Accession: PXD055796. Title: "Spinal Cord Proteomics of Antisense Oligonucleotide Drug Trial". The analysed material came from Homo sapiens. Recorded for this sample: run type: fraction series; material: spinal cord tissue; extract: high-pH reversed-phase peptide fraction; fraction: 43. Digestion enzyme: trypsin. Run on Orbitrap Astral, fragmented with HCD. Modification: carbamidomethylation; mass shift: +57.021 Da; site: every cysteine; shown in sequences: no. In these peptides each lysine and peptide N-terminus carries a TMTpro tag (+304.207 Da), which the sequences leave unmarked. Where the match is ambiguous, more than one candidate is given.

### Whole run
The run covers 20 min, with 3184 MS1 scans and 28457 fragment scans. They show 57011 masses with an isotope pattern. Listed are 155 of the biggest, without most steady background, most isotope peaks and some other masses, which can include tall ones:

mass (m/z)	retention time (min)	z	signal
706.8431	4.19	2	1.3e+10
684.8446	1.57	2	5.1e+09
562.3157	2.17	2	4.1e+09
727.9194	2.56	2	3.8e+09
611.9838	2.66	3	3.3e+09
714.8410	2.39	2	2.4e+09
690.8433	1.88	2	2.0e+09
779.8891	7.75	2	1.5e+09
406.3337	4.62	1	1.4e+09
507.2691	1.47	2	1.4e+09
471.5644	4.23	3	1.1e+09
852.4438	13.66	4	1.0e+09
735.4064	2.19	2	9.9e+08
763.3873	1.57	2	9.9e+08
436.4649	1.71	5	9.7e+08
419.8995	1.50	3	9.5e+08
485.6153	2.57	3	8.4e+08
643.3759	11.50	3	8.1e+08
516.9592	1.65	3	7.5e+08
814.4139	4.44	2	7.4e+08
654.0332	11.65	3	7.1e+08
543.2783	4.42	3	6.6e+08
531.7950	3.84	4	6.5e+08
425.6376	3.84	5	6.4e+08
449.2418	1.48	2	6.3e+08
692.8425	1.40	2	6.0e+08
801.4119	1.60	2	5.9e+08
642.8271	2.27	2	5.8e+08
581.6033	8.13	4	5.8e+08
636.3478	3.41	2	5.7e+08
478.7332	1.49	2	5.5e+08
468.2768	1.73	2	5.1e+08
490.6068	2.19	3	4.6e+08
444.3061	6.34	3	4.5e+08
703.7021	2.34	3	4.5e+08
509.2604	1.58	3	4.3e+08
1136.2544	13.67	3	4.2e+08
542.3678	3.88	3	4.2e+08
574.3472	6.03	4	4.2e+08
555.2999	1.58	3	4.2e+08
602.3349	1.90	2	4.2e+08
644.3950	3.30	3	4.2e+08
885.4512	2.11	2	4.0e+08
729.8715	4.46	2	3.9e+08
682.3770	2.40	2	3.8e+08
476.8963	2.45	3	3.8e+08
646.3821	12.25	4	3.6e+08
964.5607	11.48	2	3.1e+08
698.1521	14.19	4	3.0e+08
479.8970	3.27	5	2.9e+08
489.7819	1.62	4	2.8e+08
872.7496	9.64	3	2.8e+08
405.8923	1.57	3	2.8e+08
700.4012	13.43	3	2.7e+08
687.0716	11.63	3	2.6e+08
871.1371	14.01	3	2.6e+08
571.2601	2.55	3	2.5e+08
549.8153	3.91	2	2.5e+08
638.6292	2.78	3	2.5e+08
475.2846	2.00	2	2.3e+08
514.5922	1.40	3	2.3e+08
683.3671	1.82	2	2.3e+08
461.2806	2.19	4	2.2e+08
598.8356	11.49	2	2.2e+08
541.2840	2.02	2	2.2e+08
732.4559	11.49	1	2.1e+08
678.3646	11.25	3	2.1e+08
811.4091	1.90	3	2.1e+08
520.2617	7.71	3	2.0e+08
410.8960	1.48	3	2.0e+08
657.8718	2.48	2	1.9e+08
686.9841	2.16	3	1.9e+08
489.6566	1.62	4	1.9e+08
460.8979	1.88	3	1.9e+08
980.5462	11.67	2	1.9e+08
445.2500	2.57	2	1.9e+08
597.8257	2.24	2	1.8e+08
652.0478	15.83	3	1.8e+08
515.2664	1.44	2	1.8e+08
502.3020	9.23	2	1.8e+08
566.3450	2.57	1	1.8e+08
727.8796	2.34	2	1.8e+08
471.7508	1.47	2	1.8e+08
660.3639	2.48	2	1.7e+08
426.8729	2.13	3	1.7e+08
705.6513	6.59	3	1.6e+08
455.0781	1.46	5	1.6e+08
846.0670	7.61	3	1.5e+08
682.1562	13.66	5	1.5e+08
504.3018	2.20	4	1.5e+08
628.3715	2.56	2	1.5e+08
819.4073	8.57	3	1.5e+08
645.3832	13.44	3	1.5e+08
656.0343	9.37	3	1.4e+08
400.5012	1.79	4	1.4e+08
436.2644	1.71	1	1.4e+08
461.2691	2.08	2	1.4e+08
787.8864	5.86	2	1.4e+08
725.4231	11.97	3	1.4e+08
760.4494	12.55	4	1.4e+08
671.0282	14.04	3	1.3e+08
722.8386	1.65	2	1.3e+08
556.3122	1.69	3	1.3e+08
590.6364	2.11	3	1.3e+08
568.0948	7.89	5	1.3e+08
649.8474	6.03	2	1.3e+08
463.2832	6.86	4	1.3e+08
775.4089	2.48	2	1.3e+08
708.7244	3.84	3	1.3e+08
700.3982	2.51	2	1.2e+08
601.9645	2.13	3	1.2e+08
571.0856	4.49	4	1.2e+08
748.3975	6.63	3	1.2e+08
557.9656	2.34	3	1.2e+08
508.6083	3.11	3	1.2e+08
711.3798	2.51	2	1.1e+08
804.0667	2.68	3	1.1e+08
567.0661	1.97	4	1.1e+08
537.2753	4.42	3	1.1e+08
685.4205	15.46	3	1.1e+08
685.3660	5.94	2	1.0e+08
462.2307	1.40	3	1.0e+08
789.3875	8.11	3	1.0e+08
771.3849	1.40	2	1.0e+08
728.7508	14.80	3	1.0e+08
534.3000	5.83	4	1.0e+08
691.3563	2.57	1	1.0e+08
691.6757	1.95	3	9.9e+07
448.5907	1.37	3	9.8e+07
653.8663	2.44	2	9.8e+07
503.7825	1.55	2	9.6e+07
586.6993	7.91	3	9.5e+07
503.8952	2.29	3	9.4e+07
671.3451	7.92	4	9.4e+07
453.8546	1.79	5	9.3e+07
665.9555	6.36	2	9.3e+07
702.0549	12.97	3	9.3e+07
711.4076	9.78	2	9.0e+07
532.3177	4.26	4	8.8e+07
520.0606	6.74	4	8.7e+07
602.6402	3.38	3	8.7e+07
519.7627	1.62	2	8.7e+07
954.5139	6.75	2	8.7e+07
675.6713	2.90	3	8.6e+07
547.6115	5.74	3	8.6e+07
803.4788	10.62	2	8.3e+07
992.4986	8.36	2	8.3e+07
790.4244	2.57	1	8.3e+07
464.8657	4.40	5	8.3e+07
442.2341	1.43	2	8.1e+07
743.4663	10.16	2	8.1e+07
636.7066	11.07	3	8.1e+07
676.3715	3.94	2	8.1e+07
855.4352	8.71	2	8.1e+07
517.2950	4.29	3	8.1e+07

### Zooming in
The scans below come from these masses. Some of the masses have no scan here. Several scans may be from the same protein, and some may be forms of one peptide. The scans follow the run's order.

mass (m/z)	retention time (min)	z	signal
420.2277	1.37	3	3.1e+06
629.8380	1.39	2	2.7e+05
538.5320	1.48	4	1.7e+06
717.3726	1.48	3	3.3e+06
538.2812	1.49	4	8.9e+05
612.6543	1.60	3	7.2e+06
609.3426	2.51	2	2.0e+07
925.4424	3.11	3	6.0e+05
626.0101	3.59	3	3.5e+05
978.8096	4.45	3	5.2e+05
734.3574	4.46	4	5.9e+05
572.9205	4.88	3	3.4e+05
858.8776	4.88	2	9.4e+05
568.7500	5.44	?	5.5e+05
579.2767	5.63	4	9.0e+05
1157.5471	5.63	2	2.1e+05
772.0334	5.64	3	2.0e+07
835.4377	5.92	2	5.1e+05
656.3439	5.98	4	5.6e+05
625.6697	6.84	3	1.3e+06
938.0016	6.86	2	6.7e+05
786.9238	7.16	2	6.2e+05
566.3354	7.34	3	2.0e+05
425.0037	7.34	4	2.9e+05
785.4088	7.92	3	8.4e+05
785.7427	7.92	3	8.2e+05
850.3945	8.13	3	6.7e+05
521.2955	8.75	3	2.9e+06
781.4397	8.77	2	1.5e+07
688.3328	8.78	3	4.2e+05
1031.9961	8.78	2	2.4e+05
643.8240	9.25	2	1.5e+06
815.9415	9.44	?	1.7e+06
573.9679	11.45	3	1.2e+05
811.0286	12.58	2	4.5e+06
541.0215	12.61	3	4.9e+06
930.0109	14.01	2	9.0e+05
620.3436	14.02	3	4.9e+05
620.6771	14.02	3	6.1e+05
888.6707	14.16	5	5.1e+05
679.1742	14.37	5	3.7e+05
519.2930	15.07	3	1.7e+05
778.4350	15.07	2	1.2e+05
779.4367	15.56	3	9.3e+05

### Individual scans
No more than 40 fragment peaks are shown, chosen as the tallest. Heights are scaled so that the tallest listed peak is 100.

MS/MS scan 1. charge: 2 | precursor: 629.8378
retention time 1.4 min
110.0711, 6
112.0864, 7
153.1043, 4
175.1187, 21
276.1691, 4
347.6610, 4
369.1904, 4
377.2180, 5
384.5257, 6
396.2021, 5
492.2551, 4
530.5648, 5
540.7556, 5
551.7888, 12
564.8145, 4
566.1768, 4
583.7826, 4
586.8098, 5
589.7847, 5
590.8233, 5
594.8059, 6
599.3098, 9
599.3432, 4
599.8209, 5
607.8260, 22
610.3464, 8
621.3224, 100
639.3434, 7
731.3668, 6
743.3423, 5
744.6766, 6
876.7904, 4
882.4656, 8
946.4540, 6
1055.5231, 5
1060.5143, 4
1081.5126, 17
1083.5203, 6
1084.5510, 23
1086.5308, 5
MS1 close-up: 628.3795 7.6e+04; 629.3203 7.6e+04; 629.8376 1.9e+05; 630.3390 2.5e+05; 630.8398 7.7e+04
Proposed peptides:
1) YREETTR [highly likely]
Ions assigned:
112.09 imm(R-NH3)
175.12 y(1)
276.17 y(2)
377.22 y(3)
396.20 y(6)²⁺
492.26 b(5)²⁺
621.32 precursor-NH3²⁺
882.47 b(4)
1084.55 b(6)

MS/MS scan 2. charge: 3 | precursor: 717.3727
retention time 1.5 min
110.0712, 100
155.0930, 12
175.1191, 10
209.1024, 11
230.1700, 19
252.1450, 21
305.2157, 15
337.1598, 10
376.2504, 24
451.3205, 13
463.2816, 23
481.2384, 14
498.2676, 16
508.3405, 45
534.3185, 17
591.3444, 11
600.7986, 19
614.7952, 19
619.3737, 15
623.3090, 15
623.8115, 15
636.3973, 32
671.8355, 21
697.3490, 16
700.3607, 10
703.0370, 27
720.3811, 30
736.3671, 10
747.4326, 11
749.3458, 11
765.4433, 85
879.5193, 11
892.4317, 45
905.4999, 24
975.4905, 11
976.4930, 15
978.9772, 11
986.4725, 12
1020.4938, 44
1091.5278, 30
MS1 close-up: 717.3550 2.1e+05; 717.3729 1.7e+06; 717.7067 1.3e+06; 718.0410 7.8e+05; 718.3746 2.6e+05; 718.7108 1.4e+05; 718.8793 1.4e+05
Proposed peptides:
1) ASAGEGDQAHR[+0.9840]EQGK [highly likely]
Ions assigned:
110.07 imm(H)
209.10 int AH
305.22 intact tag
337.16 int QAH
376.25 b(1)
451.32 y(1)
463.28 b(2)
508.34 y(2)
534.32 b(3)
591.34 b(4)
614.80 b(10)²⁺
619.37 y(3)-NH3
636.40 y(3)
720.38 b(5)
747.43 y(4)-H2O
749.35 b(12)-NH3²⁺
765.44 y(4)
892.43 b(7)
905.50 y(5)-NH3
1020.49 b(8)
1091.53 b(9)

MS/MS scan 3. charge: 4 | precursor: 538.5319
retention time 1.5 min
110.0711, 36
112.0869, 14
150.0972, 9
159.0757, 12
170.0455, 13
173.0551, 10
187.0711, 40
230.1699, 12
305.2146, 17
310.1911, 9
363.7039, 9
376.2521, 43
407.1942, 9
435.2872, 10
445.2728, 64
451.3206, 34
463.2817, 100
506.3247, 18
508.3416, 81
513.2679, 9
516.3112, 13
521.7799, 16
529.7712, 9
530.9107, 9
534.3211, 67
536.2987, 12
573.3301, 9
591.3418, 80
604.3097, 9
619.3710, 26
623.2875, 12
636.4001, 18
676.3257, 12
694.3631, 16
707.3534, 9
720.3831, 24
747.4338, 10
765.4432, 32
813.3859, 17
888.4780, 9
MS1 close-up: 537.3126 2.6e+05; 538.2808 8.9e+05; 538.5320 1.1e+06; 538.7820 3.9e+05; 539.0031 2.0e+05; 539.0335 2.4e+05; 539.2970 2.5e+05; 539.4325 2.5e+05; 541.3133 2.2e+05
Proposed peptides:
1) ASAGEGDQ[+0.9840]AHREQGK with an M+1 precursor [highly likely]
Ions assigned:
110.07 imm(H)
112.09 imm(R-NH3)
159.08 int SA
173.06 int GD
187.07 int GE
305.21 intact tag
310.19 y(3)-NH3²⁺
376.25 b(1)
435.29 a(2)
445.27 b(2)-H2O
451.32 y(1)
463.28 b(2)
506.32 a(3)
508.34 y(2)
516.31 b(3)-H2O
534.32 b(3)
573.33 b(4)-H2O
591.34 b(4)
619.37 y(3)-NH3
636.40 y(3)
707.35 y(10)-NH3²⁺
720.38 b(5)
747.43 y(4)-H2O
765.44 y(4)

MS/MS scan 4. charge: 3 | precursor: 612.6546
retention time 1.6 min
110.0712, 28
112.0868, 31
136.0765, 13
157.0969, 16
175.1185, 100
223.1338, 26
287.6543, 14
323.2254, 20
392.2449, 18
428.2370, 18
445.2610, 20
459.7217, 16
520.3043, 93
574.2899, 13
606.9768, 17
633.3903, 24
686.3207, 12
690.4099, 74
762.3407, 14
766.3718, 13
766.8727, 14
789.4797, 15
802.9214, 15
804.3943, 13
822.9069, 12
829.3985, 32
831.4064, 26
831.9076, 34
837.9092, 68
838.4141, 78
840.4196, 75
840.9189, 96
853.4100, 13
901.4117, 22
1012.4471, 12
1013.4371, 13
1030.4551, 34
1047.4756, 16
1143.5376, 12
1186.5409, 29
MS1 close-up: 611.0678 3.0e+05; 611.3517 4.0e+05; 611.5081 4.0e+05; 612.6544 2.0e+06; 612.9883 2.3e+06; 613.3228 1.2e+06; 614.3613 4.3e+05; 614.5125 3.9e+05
Proposed peptides:
1) SQIGVENTEENRR [almost certain]
Ions assigned:
112.09 imm(R-NH3)
157.10 int GV
175.12 y(1)
223.13 y(3)²⁺
287.65 y(4)²⁺
392.24 b(1)
428.24 y(3)-NH3
445.26 y(3)
459.72 y(7)²⁺
520.30 b(2)
606.98 precursor-NH3³⁺
633.39 b(3)
686.32 y(5)-NH3
690.41 b(4)
789.48 b(5)
804.39 y(6)
822.91 b(12)-NH3²⁺
901.41 y(7)-NH3
1030.46 y(8)-NH3
1047.48 y(8)
1186.54 y(10)-NH3

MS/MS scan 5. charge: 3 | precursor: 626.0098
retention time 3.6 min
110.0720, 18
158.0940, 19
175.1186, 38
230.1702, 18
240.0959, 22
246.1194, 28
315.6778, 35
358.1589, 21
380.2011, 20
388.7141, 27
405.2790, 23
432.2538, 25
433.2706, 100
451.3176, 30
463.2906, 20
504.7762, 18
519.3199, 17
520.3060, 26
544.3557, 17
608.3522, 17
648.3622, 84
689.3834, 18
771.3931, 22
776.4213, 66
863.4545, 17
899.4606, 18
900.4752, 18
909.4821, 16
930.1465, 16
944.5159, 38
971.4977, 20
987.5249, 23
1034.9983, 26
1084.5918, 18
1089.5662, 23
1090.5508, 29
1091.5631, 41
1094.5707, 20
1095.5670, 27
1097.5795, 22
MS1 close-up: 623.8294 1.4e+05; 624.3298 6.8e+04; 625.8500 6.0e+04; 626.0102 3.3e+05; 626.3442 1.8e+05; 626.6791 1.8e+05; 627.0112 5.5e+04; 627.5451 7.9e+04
Proposed peptides:
1) QSQQIAQDELR[+0.9840]VR [highly likely]
Ions assigned:
158.09 y(1)-NH3
175.12 y(1)
358.16 int DEL
405.28 a(1)
433.27 b(1)
520.31 b(2)
544.36 y(4)
648.36 b(3)
771.39 y(6)-NH3
776.42 b(4)
899.46 y(7)-NH3
987.52 y(8)

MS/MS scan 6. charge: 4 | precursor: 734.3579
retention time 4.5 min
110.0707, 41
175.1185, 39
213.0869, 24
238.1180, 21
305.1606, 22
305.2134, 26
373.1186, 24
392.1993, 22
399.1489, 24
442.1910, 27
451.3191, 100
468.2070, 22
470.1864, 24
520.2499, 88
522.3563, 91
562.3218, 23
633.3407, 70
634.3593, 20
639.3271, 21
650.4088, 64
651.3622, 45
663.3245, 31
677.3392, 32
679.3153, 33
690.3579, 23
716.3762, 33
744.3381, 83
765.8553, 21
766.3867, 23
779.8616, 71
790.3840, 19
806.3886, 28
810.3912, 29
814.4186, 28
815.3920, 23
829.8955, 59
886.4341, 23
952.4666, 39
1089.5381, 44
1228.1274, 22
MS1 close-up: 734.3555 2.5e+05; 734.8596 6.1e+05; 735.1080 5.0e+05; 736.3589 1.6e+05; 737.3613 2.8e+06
Proposed peptides:
1) NEDFAAHPGEDAVPTGPDCQAK [highly likely]
Ions assigned:
110.07 imm(H)
213.09 int PD
305.21 intact tag
373.12 int PDC
399.15 int PGED
451.32 y(1)
468.21 int PTGPD
470.19 int PGEDA
522.36 y(2)
639.33 y(9)²⁺
650.41 y(3)
663.32 b(3)
744.34 b(11)²⁺
779.86 b(12)²⁺
810.39 b(4)
952.47 b(6)

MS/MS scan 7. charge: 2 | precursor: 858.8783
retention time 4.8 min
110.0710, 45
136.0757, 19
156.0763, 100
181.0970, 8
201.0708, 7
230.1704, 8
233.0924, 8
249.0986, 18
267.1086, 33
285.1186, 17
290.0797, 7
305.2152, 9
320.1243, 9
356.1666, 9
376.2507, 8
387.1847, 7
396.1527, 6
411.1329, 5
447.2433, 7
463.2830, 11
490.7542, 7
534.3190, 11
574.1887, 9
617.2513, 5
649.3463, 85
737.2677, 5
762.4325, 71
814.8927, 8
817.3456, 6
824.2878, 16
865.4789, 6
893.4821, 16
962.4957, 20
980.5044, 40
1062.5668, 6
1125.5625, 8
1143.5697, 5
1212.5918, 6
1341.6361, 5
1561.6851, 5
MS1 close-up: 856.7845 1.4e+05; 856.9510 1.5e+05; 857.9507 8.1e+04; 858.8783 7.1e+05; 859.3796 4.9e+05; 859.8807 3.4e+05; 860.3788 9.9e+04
Proposed peptides:
1) ASADLMSYCEEH [almost certain]
Ions assigned:
110.07 imm(H)
136.08 imm(Y)
156.08 y(1)
267.11 y(2)-H2O
285.12 y(2)
290.08 int CE
305.22 intact tag
376.25 b(1)
387.18 int SADL
396.15 y(3)-H2O
411.13 int SYC
463.28 b(2)
534.32 b(3)
574.19 y(4)
649.35 b(4)
762.43 b(5)
824.29 y(6)
865.48 a(6)
893.48 b(6)
962.50 b(7)-H2O
980.50 b(7)
1125.56 b(8)-H2O
1143.57 b(8)
1561.69 b(11)

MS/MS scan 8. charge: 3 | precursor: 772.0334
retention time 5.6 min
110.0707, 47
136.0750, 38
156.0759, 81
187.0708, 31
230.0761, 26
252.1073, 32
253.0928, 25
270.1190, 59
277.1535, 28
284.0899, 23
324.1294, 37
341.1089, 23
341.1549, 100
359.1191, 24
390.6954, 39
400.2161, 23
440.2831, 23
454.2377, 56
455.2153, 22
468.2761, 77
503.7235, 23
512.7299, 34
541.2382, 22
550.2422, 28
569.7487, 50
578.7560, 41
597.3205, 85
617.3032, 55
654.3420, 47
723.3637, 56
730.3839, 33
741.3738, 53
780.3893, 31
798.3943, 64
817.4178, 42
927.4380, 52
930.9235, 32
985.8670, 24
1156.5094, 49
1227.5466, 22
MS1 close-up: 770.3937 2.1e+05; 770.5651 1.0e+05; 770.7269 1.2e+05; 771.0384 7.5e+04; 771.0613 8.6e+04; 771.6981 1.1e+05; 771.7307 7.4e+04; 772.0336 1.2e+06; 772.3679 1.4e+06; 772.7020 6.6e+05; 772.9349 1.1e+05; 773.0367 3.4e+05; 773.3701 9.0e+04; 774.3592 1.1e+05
Proposed peptides:
1) YEGSGEDGGAAAQSLYIANH [almost certain]
Ions assigned:
110.07 imm(H)
136.08 imm(Y)
156.08 y(1)
187.07 int EG
230.08 int DGG
252.11 y(2)-H2O
253.09 y(2)-NH3
270.12 y(2)
277.15 int LY
324.13 y(3)-NH3
341.15 y(3)
359.12 int GEDG
400.22 int AQSL
440.28 a(1)
454.24 y(4)
468.28 b(1)
597.32 b(2)
617.30 y(5)
654.34 b(3)
723.36 b(4)-H2O
730.38 y(6)
741.37 b(4)
780.39 b(5)-H2O
798.39 b(5)
817.42 y(7)
927.44 b(6)
1156.51 b(9)
1227.55 b(10)

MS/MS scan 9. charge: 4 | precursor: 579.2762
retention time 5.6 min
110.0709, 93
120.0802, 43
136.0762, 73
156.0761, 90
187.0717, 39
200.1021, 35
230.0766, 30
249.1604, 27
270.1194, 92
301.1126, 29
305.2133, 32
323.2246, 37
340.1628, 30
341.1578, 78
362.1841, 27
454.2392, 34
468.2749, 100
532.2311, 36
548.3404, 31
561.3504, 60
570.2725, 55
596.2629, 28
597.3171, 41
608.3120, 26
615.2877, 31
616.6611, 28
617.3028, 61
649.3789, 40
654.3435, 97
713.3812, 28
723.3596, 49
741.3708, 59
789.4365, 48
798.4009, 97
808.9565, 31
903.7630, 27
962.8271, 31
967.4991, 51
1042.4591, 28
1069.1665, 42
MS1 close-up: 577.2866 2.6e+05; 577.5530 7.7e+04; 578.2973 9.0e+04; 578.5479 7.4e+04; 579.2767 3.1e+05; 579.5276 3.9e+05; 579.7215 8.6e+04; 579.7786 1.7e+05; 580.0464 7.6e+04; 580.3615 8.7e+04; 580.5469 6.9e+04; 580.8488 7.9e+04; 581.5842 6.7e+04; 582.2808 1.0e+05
The same neutral mass as scan 8, in a different charge state and at about the same time. Recurring here: scan 8's b(3), b(4), b(5), y(1), y(2), y(3), y(4) and y(5).
Proposed peptides:
1) YEGSGEDGGAAAQSLYIANH [almost certain]
Ions assigned:
110.07 imm(H)
136.08 imm(Y)
156.08 y(1)
187.07 int EG
200.10 int AQ
230.08 int DGG
270.12 y(2)
301.11 int DGGA
305.21 intact tag
341.16 y(3)
454.24 y(4)
468.27 b(1)
597.32 b(2)
608.31 y(12)²⁺
617.30 y(5)
654.34 b(3)
713.38 a(4)
723.36 b(4)-H2O
741.37 b(4)
798.40 b(5)
1042.46 b(7)

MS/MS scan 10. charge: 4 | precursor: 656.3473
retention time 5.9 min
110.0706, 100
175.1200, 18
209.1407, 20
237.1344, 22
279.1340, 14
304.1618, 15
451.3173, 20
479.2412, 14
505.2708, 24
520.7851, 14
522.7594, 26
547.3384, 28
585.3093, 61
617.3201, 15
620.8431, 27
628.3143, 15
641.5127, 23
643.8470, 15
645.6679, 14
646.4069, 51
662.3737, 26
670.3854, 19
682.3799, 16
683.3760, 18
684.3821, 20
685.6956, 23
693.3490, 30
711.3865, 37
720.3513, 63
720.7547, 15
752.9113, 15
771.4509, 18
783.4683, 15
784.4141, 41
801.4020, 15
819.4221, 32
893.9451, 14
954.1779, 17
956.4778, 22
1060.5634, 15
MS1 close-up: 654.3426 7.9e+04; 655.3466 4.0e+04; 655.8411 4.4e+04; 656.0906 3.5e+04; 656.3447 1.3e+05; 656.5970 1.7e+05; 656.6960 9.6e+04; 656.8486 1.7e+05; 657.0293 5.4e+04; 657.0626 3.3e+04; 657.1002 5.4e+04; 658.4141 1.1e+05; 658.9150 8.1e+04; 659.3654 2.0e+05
Proposed peptides:
1) IEVHQEEVVAEVHVSTVEER [almost certain]
Ions assigned:
110.07 imm(H)
175.12 y(1)
209.14 int VH-CO
237.13 int VH
304.16 y(2)
520.79 b(6)²⁺
547.34 b(2)
585.31 b(7)²⁺
628.31 y(11)²⁺
646.41 b(3)
684.38 b(9)²⁺
711.39 b(10)-NH3²⁺
720.35 y(6)
783.47 b(4)
784.41 b(11)²⁺
801.40 y(7)-H2O
819.42 y(7)
956.48 y(8)

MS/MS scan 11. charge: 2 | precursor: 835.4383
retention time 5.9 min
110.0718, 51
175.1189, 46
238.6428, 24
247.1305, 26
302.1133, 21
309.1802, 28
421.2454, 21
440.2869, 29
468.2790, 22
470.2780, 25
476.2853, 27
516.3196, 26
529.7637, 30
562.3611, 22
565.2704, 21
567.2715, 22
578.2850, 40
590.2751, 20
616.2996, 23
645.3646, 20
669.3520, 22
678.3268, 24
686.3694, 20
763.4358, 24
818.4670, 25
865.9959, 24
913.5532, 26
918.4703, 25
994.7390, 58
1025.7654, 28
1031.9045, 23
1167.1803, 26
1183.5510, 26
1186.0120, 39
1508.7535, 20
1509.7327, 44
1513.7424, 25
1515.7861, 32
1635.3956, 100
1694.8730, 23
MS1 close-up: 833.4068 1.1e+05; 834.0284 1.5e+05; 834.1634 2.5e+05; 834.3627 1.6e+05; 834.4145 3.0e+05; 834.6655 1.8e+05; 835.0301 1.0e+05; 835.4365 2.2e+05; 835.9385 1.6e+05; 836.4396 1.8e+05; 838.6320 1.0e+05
Proposed peptides:
1) YNSNLEEEIVR [more likely than not]
Ions assigned:
175.12 y(1)
440.29 a(1)
468.28 b(1)
516.32 y(4)
645.36 y(5)
669.35 b(3)

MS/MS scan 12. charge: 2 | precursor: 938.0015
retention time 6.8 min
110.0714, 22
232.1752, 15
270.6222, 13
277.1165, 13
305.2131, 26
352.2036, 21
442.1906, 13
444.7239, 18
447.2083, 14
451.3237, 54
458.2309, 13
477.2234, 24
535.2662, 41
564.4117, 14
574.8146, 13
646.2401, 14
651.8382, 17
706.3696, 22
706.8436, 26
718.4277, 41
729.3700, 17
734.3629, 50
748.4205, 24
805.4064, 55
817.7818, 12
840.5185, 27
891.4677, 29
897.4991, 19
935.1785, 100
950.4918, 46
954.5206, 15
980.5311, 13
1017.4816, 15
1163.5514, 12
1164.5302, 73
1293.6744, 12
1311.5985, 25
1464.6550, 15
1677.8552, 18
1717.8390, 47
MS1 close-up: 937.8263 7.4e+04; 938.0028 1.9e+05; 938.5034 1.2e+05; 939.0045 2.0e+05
Proposed peptides:
1) DN[+0.9840]AGAATEEFIK [almost certain]
Ions assigned:
305.21 intact tag
451.32 y(1)
535.27 b(2)
564.41 y(2)
706.37 a(5)
734.36 b(5)
805.41 b(6)
840.52 y(4)
1017.48 b(8)-H2O
1164.53 b(9)
1311.60 b(10)

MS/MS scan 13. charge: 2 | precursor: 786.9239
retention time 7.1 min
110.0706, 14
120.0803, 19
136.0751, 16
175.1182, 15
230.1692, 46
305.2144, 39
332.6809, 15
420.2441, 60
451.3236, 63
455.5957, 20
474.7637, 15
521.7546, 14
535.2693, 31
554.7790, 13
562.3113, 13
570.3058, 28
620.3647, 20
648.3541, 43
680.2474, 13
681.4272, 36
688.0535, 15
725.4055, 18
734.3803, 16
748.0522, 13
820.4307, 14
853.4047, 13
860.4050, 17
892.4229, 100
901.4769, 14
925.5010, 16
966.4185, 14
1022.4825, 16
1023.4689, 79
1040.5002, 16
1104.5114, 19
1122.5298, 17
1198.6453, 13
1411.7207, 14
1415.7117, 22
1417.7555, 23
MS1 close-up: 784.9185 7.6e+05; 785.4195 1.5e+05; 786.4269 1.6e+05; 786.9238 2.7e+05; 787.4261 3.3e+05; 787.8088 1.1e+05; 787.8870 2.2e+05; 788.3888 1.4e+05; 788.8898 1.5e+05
Proposed peptides: not identified

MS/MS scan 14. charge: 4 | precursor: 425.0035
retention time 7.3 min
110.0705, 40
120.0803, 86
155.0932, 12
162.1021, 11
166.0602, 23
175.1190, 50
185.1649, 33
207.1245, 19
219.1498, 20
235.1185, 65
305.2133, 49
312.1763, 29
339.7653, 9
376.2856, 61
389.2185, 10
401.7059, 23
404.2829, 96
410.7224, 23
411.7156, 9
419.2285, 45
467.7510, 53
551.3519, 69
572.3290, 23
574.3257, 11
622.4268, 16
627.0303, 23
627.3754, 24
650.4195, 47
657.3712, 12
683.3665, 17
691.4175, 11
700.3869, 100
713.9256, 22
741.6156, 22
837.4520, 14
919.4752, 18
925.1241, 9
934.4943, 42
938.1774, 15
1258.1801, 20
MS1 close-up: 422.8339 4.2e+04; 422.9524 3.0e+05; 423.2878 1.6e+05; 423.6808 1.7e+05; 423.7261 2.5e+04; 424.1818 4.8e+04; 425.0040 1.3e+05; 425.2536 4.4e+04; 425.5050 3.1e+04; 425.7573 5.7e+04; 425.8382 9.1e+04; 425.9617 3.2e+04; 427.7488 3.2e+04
Proposed peptides:
1) VFVIPHQFIHR [almost certain]
Ions assigned:
110.07 imm(H)
120.08 imm(F)
175.12 y(1)
207.12 int PH-CO
235.12 int PH
305.21 intact tag
312.18 y(2)
376.29 a(1)
389.22 int QFI
404.28 b(1)
419.23 y(6)²⁺
467.75 y(7)²⁺
551.35 b(2)
572.33 y(4)
622.43 a(3)
650.42 b(3)
683.37 y(5)-NH3
700.39 y(5)
837.45 y(6)
934.49 y(7)

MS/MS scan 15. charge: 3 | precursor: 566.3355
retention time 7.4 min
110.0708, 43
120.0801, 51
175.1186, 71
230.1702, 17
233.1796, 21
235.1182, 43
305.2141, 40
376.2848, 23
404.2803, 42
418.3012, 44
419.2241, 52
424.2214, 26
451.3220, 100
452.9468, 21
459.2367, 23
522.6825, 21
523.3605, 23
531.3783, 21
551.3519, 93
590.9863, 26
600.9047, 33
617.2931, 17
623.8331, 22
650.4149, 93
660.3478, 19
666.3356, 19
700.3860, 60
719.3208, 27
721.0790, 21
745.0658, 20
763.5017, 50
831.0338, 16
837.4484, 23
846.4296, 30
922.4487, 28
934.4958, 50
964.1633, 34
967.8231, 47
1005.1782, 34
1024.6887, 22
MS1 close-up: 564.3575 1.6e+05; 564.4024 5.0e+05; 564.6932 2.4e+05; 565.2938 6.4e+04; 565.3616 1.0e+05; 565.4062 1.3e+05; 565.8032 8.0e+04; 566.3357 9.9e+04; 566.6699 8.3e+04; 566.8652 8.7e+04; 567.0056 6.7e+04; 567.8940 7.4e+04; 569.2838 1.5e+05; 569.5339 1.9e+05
Same neutral mass as scan 14, at another charge and at about the same time. Shared peaks include scan 14's b(1), b(2), b(3), y(1), y(5), y(6), y(6)²⁺ and y(7).
Proposed peptides:
1) VFVIPHQFIHR [almost certain]
Ions assigned:
110.07 imm(H)
120.08 imm(F)
175.12 y(1)
235.12 int PH
305.21 intact tag
376.28 a(1)
404.28 b(1)
419.22 y(6)²⁺
459.24 y(7)-NH3²⁺
523.36 a(2)
551.35 b(2)
650.41 b(3)
700.39 y(5)
763.50 b(4)
837.45 y(6)
934.50 y(7)

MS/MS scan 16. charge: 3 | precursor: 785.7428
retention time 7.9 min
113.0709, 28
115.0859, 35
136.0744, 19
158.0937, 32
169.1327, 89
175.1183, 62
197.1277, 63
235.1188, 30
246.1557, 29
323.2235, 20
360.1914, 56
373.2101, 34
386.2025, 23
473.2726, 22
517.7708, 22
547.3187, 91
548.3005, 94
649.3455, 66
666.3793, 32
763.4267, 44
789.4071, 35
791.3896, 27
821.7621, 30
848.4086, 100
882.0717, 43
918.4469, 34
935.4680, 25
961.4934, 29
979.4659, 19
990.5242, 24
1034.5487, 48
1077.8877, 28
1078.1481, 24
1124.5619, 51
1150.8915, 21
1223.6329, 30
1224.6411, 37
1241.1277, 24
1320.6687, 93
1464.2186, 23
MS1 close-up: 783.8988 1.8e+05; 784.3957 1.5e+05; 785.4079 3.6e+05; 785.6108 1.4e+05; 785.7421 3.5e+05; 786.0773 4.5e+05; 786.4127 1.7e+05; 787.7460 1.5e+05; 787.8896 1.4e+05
Proposed peptides:
1) AGDTREVPVYIGEDSTIAR with an M+2 precursor [highly likely]
Ions assigned:
136.07 imm(Y)
158.09 y(1)-NH3
169.13 int VP-CO
175.12 y(1)
197.13 int VP
246.16 y(2)
360.19 int PVY
373.21 int STIA
473.27 int PVYI
547.32 y(5)
548.30 b(3)
649.35 b(4)
791.39 y(7)
848.41 y(8)
961.49 y(9)
1124.56 y(10)
1223.63 y(11)
1224.64 y(11) isotope
1320.67 y(12)

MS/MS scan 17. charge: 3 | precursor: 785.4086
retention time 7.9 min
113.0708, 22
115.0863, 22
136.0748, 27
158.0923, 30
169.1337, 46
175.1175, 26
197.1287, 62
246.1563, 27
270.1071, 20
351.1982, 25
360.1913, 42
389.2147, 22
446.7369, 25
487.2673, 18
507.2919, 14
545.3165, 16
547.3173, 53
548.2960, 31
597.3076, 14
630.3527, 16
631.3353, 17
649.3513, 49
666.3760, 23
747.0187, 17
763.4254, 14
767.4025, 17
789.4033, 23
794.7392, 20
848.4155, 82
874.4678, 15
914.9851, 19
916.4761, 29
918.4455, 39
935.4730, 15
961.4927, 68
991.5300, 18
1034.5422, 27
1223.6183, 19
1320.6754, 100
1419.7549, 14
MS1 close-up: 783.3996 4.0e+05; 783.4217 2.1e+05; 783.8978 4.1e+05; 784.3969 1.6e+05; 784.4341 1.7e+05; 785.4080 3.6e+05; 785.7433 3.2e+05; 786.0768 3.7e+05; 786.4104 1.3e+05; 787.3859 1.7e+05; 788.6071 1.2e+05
Proposed peptides:
1) AGDTR[+0.9840]EVPVYIGEDSTIAR [highly likely]
Ions assigned:
136.07 imm(Y)
158.09 y(1)-NH3
169.13 int VP-CO
175.12 y(1)
197.13 int VP
246.16 y(2)
360.19 int PVY
547.32 y(5)
548.30 b(3)
631.34 b(4)-H2O
649.35 b(4)
789.40 b(5)-NH3
848.42 y(8)
918.45 b(6)-NH3
935.47 b(6)
961.49 y(9)
1034.54 b(7)
1223.62 y(11)
1320.68 y(12)
1419.75 y(13)

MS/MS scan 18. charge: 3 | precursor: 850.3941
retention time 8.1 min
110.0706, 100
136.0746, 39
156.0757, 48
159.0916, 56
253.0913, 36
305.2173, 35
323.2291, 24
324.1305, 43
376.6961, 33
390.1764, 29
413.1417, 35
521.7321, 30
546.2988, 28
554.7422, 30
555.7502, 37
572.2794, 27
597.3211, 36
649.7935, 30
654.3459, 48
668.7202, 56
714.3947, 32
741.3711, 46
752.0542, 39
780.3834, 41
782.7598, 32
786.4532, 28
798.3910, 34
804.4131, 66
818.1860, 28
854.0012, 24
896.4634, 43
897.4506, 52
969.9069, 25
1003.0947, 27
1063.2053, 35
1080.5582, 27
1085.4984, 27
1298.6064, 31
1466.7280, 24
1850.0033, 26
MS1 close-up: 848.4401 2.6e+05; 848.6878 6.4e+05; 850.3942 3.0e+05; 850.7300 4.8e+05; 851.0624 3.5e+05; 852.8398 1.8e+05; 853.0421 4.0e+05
Against scan 8, this peptide measures about 235.08 Da heavier. Recurring here: that scan's b(2), b(3), b(4) and b(5).
Proposed peptides:
1) YEGSGEDGGAAAQSLYIAN[+0.9840]HAY [more likely than not]
2) YEGSGEDGGAAAQ[+0.9840]SLYIANHAY [less likely]
Too few site-determining ions to place the modification firmly.
Ions assigned under the best match:
110.07 imm(H)
136.07 imm(Y)
324.13 int AN[+0.9840]H
390.18 y(3)
597.32 b(2)
654.35 b(3)
741.37 b(4)
780.38 b(5)-H2O
798.39 b(5)
1298.61 b(11)

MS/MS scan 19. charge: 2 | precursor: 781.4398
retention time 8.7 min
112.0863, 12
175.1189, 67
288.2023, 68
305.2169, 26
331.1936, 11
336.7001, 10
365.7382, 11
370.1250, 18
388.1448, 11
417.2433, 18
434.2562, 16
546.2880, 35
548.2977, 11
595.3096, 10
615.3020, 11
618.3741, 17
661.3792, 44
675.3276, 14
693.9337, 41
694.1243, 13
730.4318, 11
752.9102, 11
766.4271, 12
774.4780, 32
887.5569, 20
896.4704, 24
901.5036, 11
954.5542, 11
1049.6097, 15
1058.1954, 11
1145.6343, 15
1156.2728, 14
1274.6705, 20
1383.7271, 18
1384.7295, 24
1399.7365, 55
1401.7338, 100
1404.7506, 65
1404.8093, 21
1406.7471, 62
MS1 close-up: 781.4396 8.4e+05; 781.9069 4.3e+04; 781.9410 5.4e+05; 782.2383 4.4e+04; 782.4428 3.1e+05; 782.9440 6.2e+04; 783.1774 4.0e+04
Proposed peptides:
1) ENLLLEEELR [almost certain]
Ions assigned:
112.09 imm(R-NH3)
175.12 y(1)
288.20 y(2)
417.24 y(3)
434.26 b(1)
546.29 y(4)
548.30 b(2)
661.38 b(3)
675.33 y(5)
774.48 b(4)
887.56 b(5)
901.50 y(7)
1145.63 b(7)
1274.67 b(8)

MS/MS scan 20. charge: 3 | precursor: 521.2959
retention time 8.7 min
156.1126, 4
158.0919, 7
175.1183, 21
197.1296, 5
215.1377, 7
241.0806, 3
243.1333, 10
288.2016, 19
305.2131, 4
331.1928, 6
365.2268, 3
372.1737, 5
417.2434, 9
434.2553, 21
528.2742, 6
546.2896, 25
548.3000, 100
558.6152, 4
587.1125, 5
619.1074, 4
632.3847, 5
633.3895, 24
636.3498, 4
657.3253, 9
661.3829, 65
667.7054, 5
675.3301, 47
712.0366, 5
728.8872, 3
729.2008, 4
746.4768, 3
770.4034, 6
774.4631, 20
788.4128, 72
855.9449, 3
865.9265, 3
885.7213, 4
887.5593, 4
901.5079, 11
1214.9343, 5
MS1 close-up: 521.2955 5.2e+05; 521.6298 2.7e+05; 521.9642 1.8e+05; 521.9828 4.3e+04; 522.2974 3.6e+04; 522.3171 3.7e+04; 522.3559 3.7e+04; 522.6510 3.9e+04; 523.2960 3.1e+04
Same neutral mass as scan 19, at another charge and at about the same time. Recurring here: that scan's b(4), b(5), y(1), y(2), y(3), y(4), y(5) and y(7).
Proposed peptides:
1) ENLLLEEELR [almost certain]
Ions assigned:
158.09 y(1)-NH3
175.12 y(1)
215.14 int LE-CO
243.13 int LE
288.20 y(2)
305.21 intact tag
372.17 int LEE
417.24 y(3)
434.26 b(1)
528.27 y(4)-H2O
546.29 y(4)
548.30 b(2)
633.39 a(3)
657.33 y(5)-H2O
661.38 b(3)
675.33 y(5)
746.48 a(4)
770.40 y(6)-H2O
774.46 b(4)
788.41 y(6)
887.56 b(5)
901.51 y(7)

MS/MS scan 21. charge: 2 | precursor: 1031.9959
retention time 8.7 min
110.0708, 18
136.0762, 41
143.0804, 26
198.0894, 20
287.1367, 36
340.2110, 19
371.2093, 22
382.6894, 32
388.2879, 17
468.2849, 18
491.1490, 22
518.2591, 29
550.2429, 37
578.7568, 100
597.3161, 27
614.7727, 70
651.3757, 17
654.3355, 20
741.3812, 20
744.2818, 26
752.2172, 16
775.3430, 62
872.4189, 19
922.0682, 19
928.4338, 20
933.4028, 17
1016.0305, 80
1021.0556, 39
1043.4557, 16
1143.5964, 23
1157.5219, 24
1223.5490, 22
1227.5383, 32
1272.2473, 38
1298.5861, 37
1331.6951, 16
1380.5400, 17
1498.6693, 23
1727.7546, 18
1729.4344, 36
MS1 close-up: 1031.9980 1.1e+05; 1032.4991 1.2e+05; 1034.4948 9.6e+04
Relative to scan 9, the neutral mass is about 251.10 Da lighter. The peaks in common include scan 9's b(1), b(2), b(3) and b(4).
Proposed peptides:
1) YEGSGEDGGAAAQSLYIA [more likely than not]
Ions assigned:
136.08 imm(Y)
468.28 b(1)
597.32 b(2)
654.34 b(3)
741.38 b(4)
1227.54 b(10)
1298.59 b(11)

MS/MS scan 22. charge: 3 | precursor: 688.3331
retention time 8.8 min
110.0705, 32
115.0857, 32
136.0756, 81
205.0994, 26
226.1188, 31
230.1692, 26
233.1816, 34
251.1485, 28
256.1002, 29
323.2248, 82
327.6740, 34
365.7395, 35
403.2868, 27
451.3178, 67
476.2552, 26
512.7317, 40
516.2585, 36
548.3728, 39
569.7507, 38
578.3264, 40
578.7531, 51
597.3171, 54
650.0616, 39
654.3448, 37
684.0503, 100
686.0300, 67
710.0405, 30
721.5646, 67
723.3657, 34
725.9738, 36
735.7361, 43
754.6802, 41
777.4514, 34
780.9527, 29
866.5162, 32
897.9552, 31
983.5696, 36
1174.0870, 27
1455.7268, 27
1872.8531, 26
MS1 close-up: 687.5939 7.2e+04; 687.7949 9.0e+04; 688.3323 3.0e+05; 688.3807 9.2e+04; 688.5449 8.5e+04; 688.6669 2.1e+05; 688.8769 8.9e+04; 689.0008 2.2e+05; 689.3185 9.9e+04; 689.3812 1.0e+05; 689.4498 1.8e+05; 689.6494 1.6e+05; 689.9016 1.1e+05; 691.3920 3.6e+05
Proposed peptides:
1) YEGSGEDGGAAAQSLYIA [about even]
Ions assigned:
136.08 imm(Y)
597.32 b(2)
654.34 b(3)
723.37 b(4)-H2O

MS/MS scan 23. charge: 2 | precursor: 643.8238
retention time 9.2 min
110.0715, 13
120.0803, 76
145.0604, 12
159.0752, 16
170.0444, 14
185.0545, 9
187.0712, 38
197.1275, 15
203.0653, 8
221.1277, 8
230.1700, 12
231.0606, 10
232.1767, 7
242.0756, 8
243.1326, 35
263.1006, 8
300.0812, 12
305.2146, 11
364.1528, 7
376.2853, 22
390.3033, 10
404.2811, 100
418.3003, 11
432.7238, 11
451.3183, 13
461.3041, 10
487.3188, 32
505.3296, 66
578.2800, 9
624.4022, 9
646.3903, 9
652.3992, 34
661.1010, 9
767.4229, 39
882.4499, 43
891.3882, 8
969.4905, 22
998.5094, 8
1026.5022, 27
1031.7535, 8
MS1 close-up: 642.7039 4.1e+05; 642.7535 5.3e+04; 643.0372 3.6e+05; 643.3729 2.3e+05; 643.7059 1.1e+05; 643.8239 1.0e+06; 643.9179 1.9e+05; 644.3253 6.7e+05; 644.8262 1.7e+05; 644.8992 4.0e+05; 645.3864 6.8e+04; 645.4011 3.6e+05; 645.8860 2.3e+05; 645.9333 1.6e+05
Proposed peptides:
1) VTFDN[+0.9840]SGEL [almost certain]
Ions assigned:
120.08 imm(F)
145.06 int SG
159.08 int GE-CO
185.05 int N[+0.9840]S-H2O
187.07 int GE
203.07 int N[+0.9840]S
231.06 int DN[+0.9840]
243.13 y(2)-H2O
263.10 int FD
305.21 intact tag
376.29 a(1)
404.28 b(1)
487.32 b(2)-H2O
505.33 b(2)
624.40 a(3)
652.40 b(3)
767.42 b(4)
882.45 b(5)
969.49 b(6)
998.51 a(7)
1026.50 b(7)

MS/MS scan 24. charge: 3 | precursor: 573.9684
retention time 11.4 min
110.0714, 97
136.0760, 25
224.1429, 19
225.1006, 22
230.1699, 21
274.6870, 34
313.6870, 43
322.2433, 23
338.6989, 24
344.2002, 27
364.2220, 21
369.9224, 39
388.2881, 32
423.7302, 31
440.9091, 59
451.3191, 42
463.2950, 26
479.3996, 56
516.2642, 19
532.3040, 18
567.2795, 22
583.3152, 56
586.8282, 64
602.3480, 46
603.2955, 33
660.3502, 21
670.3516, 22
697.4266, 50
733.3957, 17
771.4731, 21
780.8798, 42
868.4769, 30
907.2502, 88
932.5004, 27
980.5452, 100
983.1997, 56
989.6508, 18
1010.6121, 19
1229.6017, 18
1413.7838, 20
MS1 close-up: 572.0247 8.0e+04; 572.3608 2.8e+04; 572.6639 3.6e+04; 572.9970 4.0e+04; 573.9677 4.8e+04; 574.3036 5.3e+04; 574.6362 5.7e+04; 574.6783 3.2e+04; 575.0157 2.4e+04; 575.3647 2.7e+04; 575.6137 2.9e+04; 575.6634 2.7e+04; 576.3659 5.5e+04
Proposed peptides: no confident match

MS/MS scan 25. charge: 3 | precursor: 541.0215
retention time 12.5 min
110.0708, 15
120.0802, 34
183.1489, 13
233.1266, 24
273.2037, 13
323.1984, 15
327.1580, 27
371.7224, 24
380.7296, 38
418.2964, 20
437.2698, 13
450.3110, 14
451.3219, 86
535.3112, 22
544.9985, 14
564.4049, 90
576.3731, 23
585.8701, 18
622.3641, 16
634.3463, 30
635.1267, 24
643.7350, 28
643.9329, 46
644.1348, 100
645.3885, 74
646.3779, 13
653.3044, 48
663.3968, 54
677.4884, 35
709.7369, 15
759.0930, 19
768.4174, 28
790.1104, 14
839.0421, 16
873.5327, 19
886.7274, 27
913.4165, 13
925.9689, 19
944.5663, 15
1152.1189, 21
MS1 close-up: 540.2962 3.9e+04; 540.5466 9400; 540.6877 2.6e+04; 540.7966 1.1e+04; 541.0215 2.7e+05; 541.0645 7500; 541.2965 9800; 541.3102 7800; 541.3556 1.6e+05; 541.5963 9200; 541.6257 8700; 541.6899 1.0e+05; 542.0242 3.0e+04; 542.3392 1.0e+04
Proposed peptides:
1) TGISPLALIK [almost certain]
Ions assigned:
451.32 y(1)
564.40 y(2)
576.37 b(3)
645.39 b(4)-H2O
663.40 b(4)
677.49 y(3)
873.53 b(6)
944.57 b(7)

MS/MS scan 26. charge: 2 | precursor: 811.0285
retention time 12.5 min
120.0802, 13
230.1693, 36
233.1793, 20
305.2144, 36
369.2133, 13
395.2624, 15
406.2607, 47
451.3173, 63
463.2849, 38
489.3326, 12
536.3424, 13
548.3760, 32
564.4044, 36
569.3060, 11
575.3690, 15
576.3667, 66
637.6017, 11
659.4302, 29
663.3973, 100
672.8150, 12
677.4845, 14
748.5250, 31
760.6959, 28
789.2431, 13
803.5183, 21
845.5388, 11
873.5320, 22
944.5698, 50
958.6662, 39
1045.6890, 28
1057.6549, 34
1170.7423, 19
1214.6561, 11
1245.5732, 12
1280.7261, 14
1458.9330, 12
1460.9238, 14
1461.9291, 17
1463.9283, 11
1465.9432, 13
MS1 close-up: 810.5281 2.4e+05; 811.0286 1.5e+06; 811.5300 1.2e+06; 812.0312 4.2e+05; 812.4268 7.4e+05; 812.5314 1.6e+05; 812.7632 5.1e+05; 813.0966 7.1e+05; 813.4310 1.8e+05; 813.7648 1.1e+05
The same neutral mass as scan 25, at another charge and at about the same time. Recurring here: that scan's b(3), b(4), b(6), b(7), y(1), y(2) and y(3).
Proposed peptides:
1) TGISPLALIK [almost certain]
Ions assigned:
305.21 intact tag
369.21 int SPLA
395.26 int PLAL
406.26 b(1)
451.32 y(1)
463.28 b(2)
548.38 a(3)
564.40 y(2)
576.37 b(3)
663.40 b(4)
677.48 y(3)
748.53 y(4)
845.54 a(6)
873.53 b(6)
944.57 b(7)
958.67 y(6)
1045.69 y(7)
1057.65 b(8)
1170.74 b(9)

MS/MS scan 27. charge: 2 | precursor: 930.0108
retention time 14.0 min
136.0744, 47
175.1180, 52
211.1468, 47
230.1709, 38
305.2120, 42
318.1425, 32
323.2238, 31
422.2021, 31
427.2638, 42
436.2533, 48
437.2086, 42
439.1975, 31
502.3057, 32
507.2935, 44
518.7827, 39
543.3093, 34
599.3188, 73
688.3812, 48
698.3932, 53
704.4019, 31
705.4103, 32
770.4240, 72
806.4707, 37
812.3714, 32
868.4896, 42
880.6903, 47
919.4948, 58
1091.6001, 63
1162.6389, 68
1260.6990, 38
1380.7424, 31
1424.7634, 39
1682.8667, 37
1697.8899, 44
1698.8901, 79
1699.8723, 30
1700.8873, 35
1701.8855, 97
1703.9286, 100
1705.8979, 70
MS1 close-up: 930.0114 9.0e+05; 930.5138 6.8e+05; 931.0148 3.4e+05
Proposed peptides:
1) MYVAVWTPYGVLR [almost certain]
Ions assigned:
136.07 imm(Y)
175.12 y(1)
305.21 intact tag
318.14 int PYG
427.26 y(4)-NH3
436.25 b(1)
599.32 b(2)
698.39 b(3)
704.40 y(6)
868.49 b(5)
1260.70 y(11)

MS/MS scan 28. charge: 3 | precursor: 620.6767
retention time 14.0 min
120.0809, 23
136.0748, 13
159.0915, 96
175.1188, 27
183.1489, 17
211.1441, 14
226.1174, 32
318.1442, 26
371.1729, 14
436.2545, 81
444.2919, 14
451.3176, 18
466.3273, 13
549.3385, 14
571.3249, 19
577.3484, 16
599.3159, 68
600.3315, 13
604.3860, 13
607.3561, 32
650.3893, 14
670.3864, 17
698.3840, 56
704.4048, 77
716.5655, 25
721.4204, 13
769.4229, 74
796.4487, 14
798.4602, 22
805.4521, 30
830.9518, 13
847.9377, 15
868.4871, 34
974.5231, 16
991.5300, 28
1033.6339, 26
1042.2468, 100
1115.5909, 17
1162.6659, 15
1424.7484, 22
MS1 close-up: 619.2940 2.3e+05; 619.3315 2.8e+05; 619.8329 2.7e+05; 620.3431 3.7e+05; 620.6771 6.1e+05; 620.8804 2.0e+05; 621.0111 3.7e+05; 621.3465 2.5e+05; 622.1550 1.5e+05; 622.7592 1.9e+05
Proposed peptides:
1) MYVAVWTPYGVLR with an M+1 precursor [almost certain]
Ions assigned:
136.07 imm(Y)
159.09 imm(W)
175.12 y(1)
318.14 int PYG
436.25 b(1)
444.29 y(4)
571.32 a(2)
599.32 b(2)
607.36 y(5)
670.39 a(3)
698.38 b(3)
704.40 y(6)
769.42 b(4)
805.45 y(7)
868.49 b(5)
991.53 y(8)

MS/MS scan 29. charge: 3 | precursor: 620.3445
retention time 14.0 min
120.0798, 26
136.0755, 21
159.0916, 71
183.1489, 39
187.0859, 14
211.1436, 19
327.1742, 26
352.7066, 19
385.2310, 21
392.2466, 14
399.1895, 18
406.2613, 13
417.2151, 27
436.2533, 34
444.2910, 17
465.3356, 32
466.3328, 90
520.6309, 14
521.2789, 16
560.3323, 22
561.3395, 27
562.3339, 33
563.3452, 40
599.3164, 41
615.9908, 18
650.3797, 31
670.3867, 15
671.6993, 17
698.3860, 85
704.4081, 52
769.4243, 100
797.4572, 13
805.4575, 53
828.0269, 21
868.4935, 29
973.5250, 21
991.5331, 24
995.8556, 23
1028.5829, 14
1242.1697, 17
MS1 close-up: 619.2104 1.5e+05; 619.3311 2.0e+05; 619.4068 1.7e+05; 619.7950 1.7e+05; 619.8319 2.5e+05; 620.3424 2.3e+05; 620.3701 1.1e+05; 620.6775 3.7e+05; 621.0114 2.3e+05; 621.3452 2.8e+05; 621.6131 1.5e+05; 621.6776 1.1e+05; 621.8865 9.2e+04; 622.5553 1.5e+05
The same neutral mass as scan 27, at another charge and at about the same time. The peaks in common include that scan's b(1), b(2), b(3), b(5) and y(6).
Proposed peptides:
1) MYVAVWTPYGVLR [almost certain]
Ions assigned:
136.08 imm(Y)
159.09 imm(W)
352.71 y(6)²⁺
417.22 int PYGV
436.25 b(1)
444.29 y(4)
599.32 b(2)
670.39 a(3)
698.39 b(3)
704.41 y(6)
769.42 b(4)
805.46 y(7)
868.49 b(5)
973.53 y(8)-H2O
991.53 y(8)

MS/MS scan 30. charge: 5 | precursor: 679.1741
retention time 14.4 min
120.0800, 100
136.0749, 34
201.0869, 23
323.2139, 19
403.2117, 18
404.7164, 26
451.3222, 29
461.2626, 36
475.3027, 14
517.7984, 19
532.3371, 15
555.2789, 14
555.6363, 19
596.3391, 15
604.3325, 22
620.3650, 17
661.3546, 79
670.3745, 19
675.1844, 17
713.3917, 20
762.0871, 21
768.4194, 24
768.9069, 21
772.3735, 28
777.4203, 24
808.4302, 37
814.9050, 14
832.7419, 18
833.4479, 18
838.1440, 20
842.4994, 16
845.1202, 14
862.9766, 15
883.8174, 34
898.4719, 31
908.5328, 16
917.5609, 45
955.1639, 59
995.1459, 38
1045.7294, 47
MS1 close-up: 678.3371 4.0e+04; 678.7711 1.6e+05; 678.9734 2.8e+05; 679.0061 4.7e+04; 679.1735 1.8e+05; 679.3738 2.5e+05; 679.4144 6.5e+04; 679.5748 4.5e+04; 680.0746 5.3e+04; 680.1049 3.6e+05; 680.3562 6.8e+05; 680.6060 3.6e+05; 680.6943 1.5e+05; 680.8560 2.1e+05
Proposed peptides:
1) NGQGFILVYSLVNQQSFQDIKPMR with an M+1 precursor [highly likely]
Ions assigned:
120.08 imm(F)
136.07 imm(Y)
403.21 y(3)
596.34 y(7)²⁺
604.33 b(3)
661.35 b(4)
713.39 y(9)²⁺
768.42 y(10)-H2O²⁺
768.91 y(10)-NH3²⁺
777.42 y(10)²⁺
808.43 b(5)
898.47 y(12)²⁺

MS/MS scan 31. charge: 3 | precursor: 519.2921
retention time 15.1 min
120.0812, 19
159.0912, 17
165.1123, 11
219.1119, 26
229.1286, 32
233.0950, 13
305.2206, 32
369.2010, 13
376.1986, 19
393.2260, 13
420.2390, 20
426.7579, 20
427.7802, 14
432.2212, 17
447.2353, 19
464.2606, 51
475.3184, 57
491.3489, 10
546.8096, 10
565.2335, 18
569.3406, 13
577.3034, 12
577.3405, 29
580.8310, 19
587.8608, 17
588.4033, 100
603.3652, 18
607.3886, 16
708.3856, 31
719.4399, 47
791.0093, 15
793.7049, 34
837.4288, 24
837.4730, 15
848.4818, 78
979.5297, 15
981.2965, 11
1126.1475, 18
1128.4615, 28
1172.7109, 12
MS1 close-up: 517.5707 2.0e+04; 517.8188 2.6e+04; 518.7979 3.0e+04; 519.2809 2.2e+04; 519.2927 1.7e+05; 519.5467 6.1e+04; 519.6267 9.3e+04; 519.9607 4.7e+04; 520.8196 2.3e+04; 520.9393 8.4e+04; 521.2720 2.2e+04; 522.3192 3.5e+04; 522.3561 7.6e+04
Proposed peptides:
1) LGLMEMIAFAR [almost certain]
Ions assigned:
120.08 imm(F)
219.11 int AF
229.13 y(2)-NH3
376.20 y(3)-NH3
393.23 y(3)
447.24 y(4)-NH3
464.26 y(4)
475.32 b(2)
577.34 y(5)
588.40 b(3)
708.39 y(6)
719.44 b(4)
837.43 y(7)
848.48 b(5)
979.53 b(6)

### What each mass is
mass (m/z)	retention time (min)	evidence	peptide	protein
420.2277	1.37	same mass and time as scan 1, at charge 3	YREETTR	VPS11
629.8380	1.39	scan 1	YREETTR	VPS11
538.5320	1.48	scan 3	ASAGEGDQ[+0.9840]AHREQGK with an M+1 precursor	SYNM
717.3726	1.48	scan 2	ASAGEGDQAHR[+0.9840]EQGK	SYNM
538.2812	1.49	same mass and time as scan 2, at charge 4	ASAGEGDQAHR[+0.9840]EQGK	SYNM
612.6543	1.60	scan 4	SQIGVENTEENRR	ALDOC
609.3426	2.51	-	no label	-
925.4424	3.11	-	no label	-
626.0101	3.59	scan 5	QSQQIAQDELR[+0.9840]VR	VPS11
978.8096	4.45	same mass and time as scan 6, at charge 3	NEDFAAHPGEDAVPTGPDCQAK	AKAP12
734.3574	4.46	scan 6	NEDFAAHPGEDAVPTGPDCQAK	AKAP12
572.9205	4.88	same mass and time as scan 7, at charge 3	ASADLMSYCEEH	GNG12
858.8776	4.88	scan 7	ASADLMSYCEEH	GNG12
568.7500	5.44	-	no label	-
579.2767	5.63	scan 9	YEGSGEDGGAAAQSLYIANH	ALDOC
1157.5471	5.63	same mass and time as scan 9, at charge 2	YEGSGEDGGAAAQSLYIANH	ALDOC
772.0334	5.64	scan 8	YEGSGEDGGAAAQSLYIANH	ALDOC
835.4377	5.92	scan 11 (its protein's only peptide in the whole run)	YNSNLEEEIVR (uncertain)	RASSF8, if the peptide is right (rests on one peptide)
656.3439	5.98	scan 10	IEVHQEEVVAEVHVSTVEER	AKAP12
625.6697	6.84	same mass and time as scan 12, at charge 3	DN[+0.9840]AGAATEEFIK	ALDOC
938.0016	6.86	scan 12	DN[+0.9840]AGAATEEFIK	ALDOC
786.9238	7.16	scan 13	no label	-
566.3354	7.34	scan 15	VFVIPHQFIHR	GPD1L
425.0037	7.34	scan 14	VFVIPHQFIHR	GPD1L
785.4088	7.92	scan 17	AGDTR[+0.9840]EVPVYIGEDSTIAR	SYNM
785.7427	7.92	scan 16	AGDTREVPVYIGEDSTIAR with an M+2 precursor	SYNM
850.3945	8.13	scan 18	YEGSGEDGGAAAQSLYIAN[+0.9840]HAY (uncertain)	ALDOC, if the peptide is right
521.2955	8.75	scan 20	ENLLLEEELR	SYNM
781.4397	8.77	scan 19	ENLLLEEELR	SYNM
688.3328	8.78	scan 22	YEGSGEDGGAAAQSLYIA (uncertain)	ALDOC, if the peptide is right
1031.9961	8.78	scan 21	YEGSGEDGGAAAQSLYIA (uncertain)	ALDOC, if the peptide is right
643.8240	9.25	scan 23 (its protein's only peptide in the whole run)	VTFDN[+0.9840]SGEL	ENDOD1 (rests on one peptide)
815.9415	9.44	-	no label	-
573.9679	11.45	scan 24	no label	-
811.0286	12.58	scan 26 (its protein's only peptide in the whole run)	TGISPLALIK	APOB (rests on one peptide)
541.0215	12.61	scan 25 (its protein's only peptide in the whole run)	TGISPLALIK	APOB (rests on one peptide)
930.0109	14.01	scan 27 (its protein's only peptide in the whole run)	MYVAVWTPYGVLR	F13A1 (rests on one peptide)
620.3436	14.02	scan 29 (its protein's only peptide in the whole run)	MYVAVWTPYGVLR	F13A1 (rests on one peptide)
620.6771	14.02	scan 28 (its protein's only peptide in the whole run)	MYVAVWTPYGVLR with an M+1 precursor	F13A1 (rests on one peptide)
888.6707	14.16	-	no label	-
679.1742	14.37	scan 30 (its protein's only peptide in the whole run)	NGQGFILVYSLVNQQSFQDIKPMR with an M+1 precursor	RAP2B (or a close relative) (rests on one peptide)
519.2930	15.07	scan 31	LGLMEMIAFAR	GPD1L
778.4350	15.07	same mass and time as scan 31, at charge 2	LGLMEMIAFAR	GPD1L
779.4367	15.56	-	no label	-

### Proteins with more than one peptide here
- Scans 1 and 5: 2 peptides of Vacuolar protein sorting-associated protein 11 homolog (VPS11, Q9H270). These scans cover residues 782-794 and 796-802 of its 941 residues.
- Scans 2, 3, 16, 17, 19 and 20: 3 peptides of Synemin (SYNM, O15061). These scans cover residues 35-44, 451-469 and 1507-1521 of its 1565 residues.
- Scans 4, 8, 9 and 12: 3 peptides of Fructose-bisphosphate aldolase C (ALDOC, P09972). These scans cover residues 45-57, 319-330 and 343-362 of its 364 residues. Scans 18, 21 and 22 may belong here too.
- Scans 6 and 10: 2 peptides of A-kinase anchor protein 12 (AKAP12, Q02952). These scans cover residues 408-427 and 1461-1482 of its 1782 residues.
- Scans 14, 15 and 31: 2 peptides of Glycerol-3-phosphate dehydrogenase 1-like protein (GPD1L, Q8N335). These scans cover residues 92-102 and 232-242 of its 351 residues.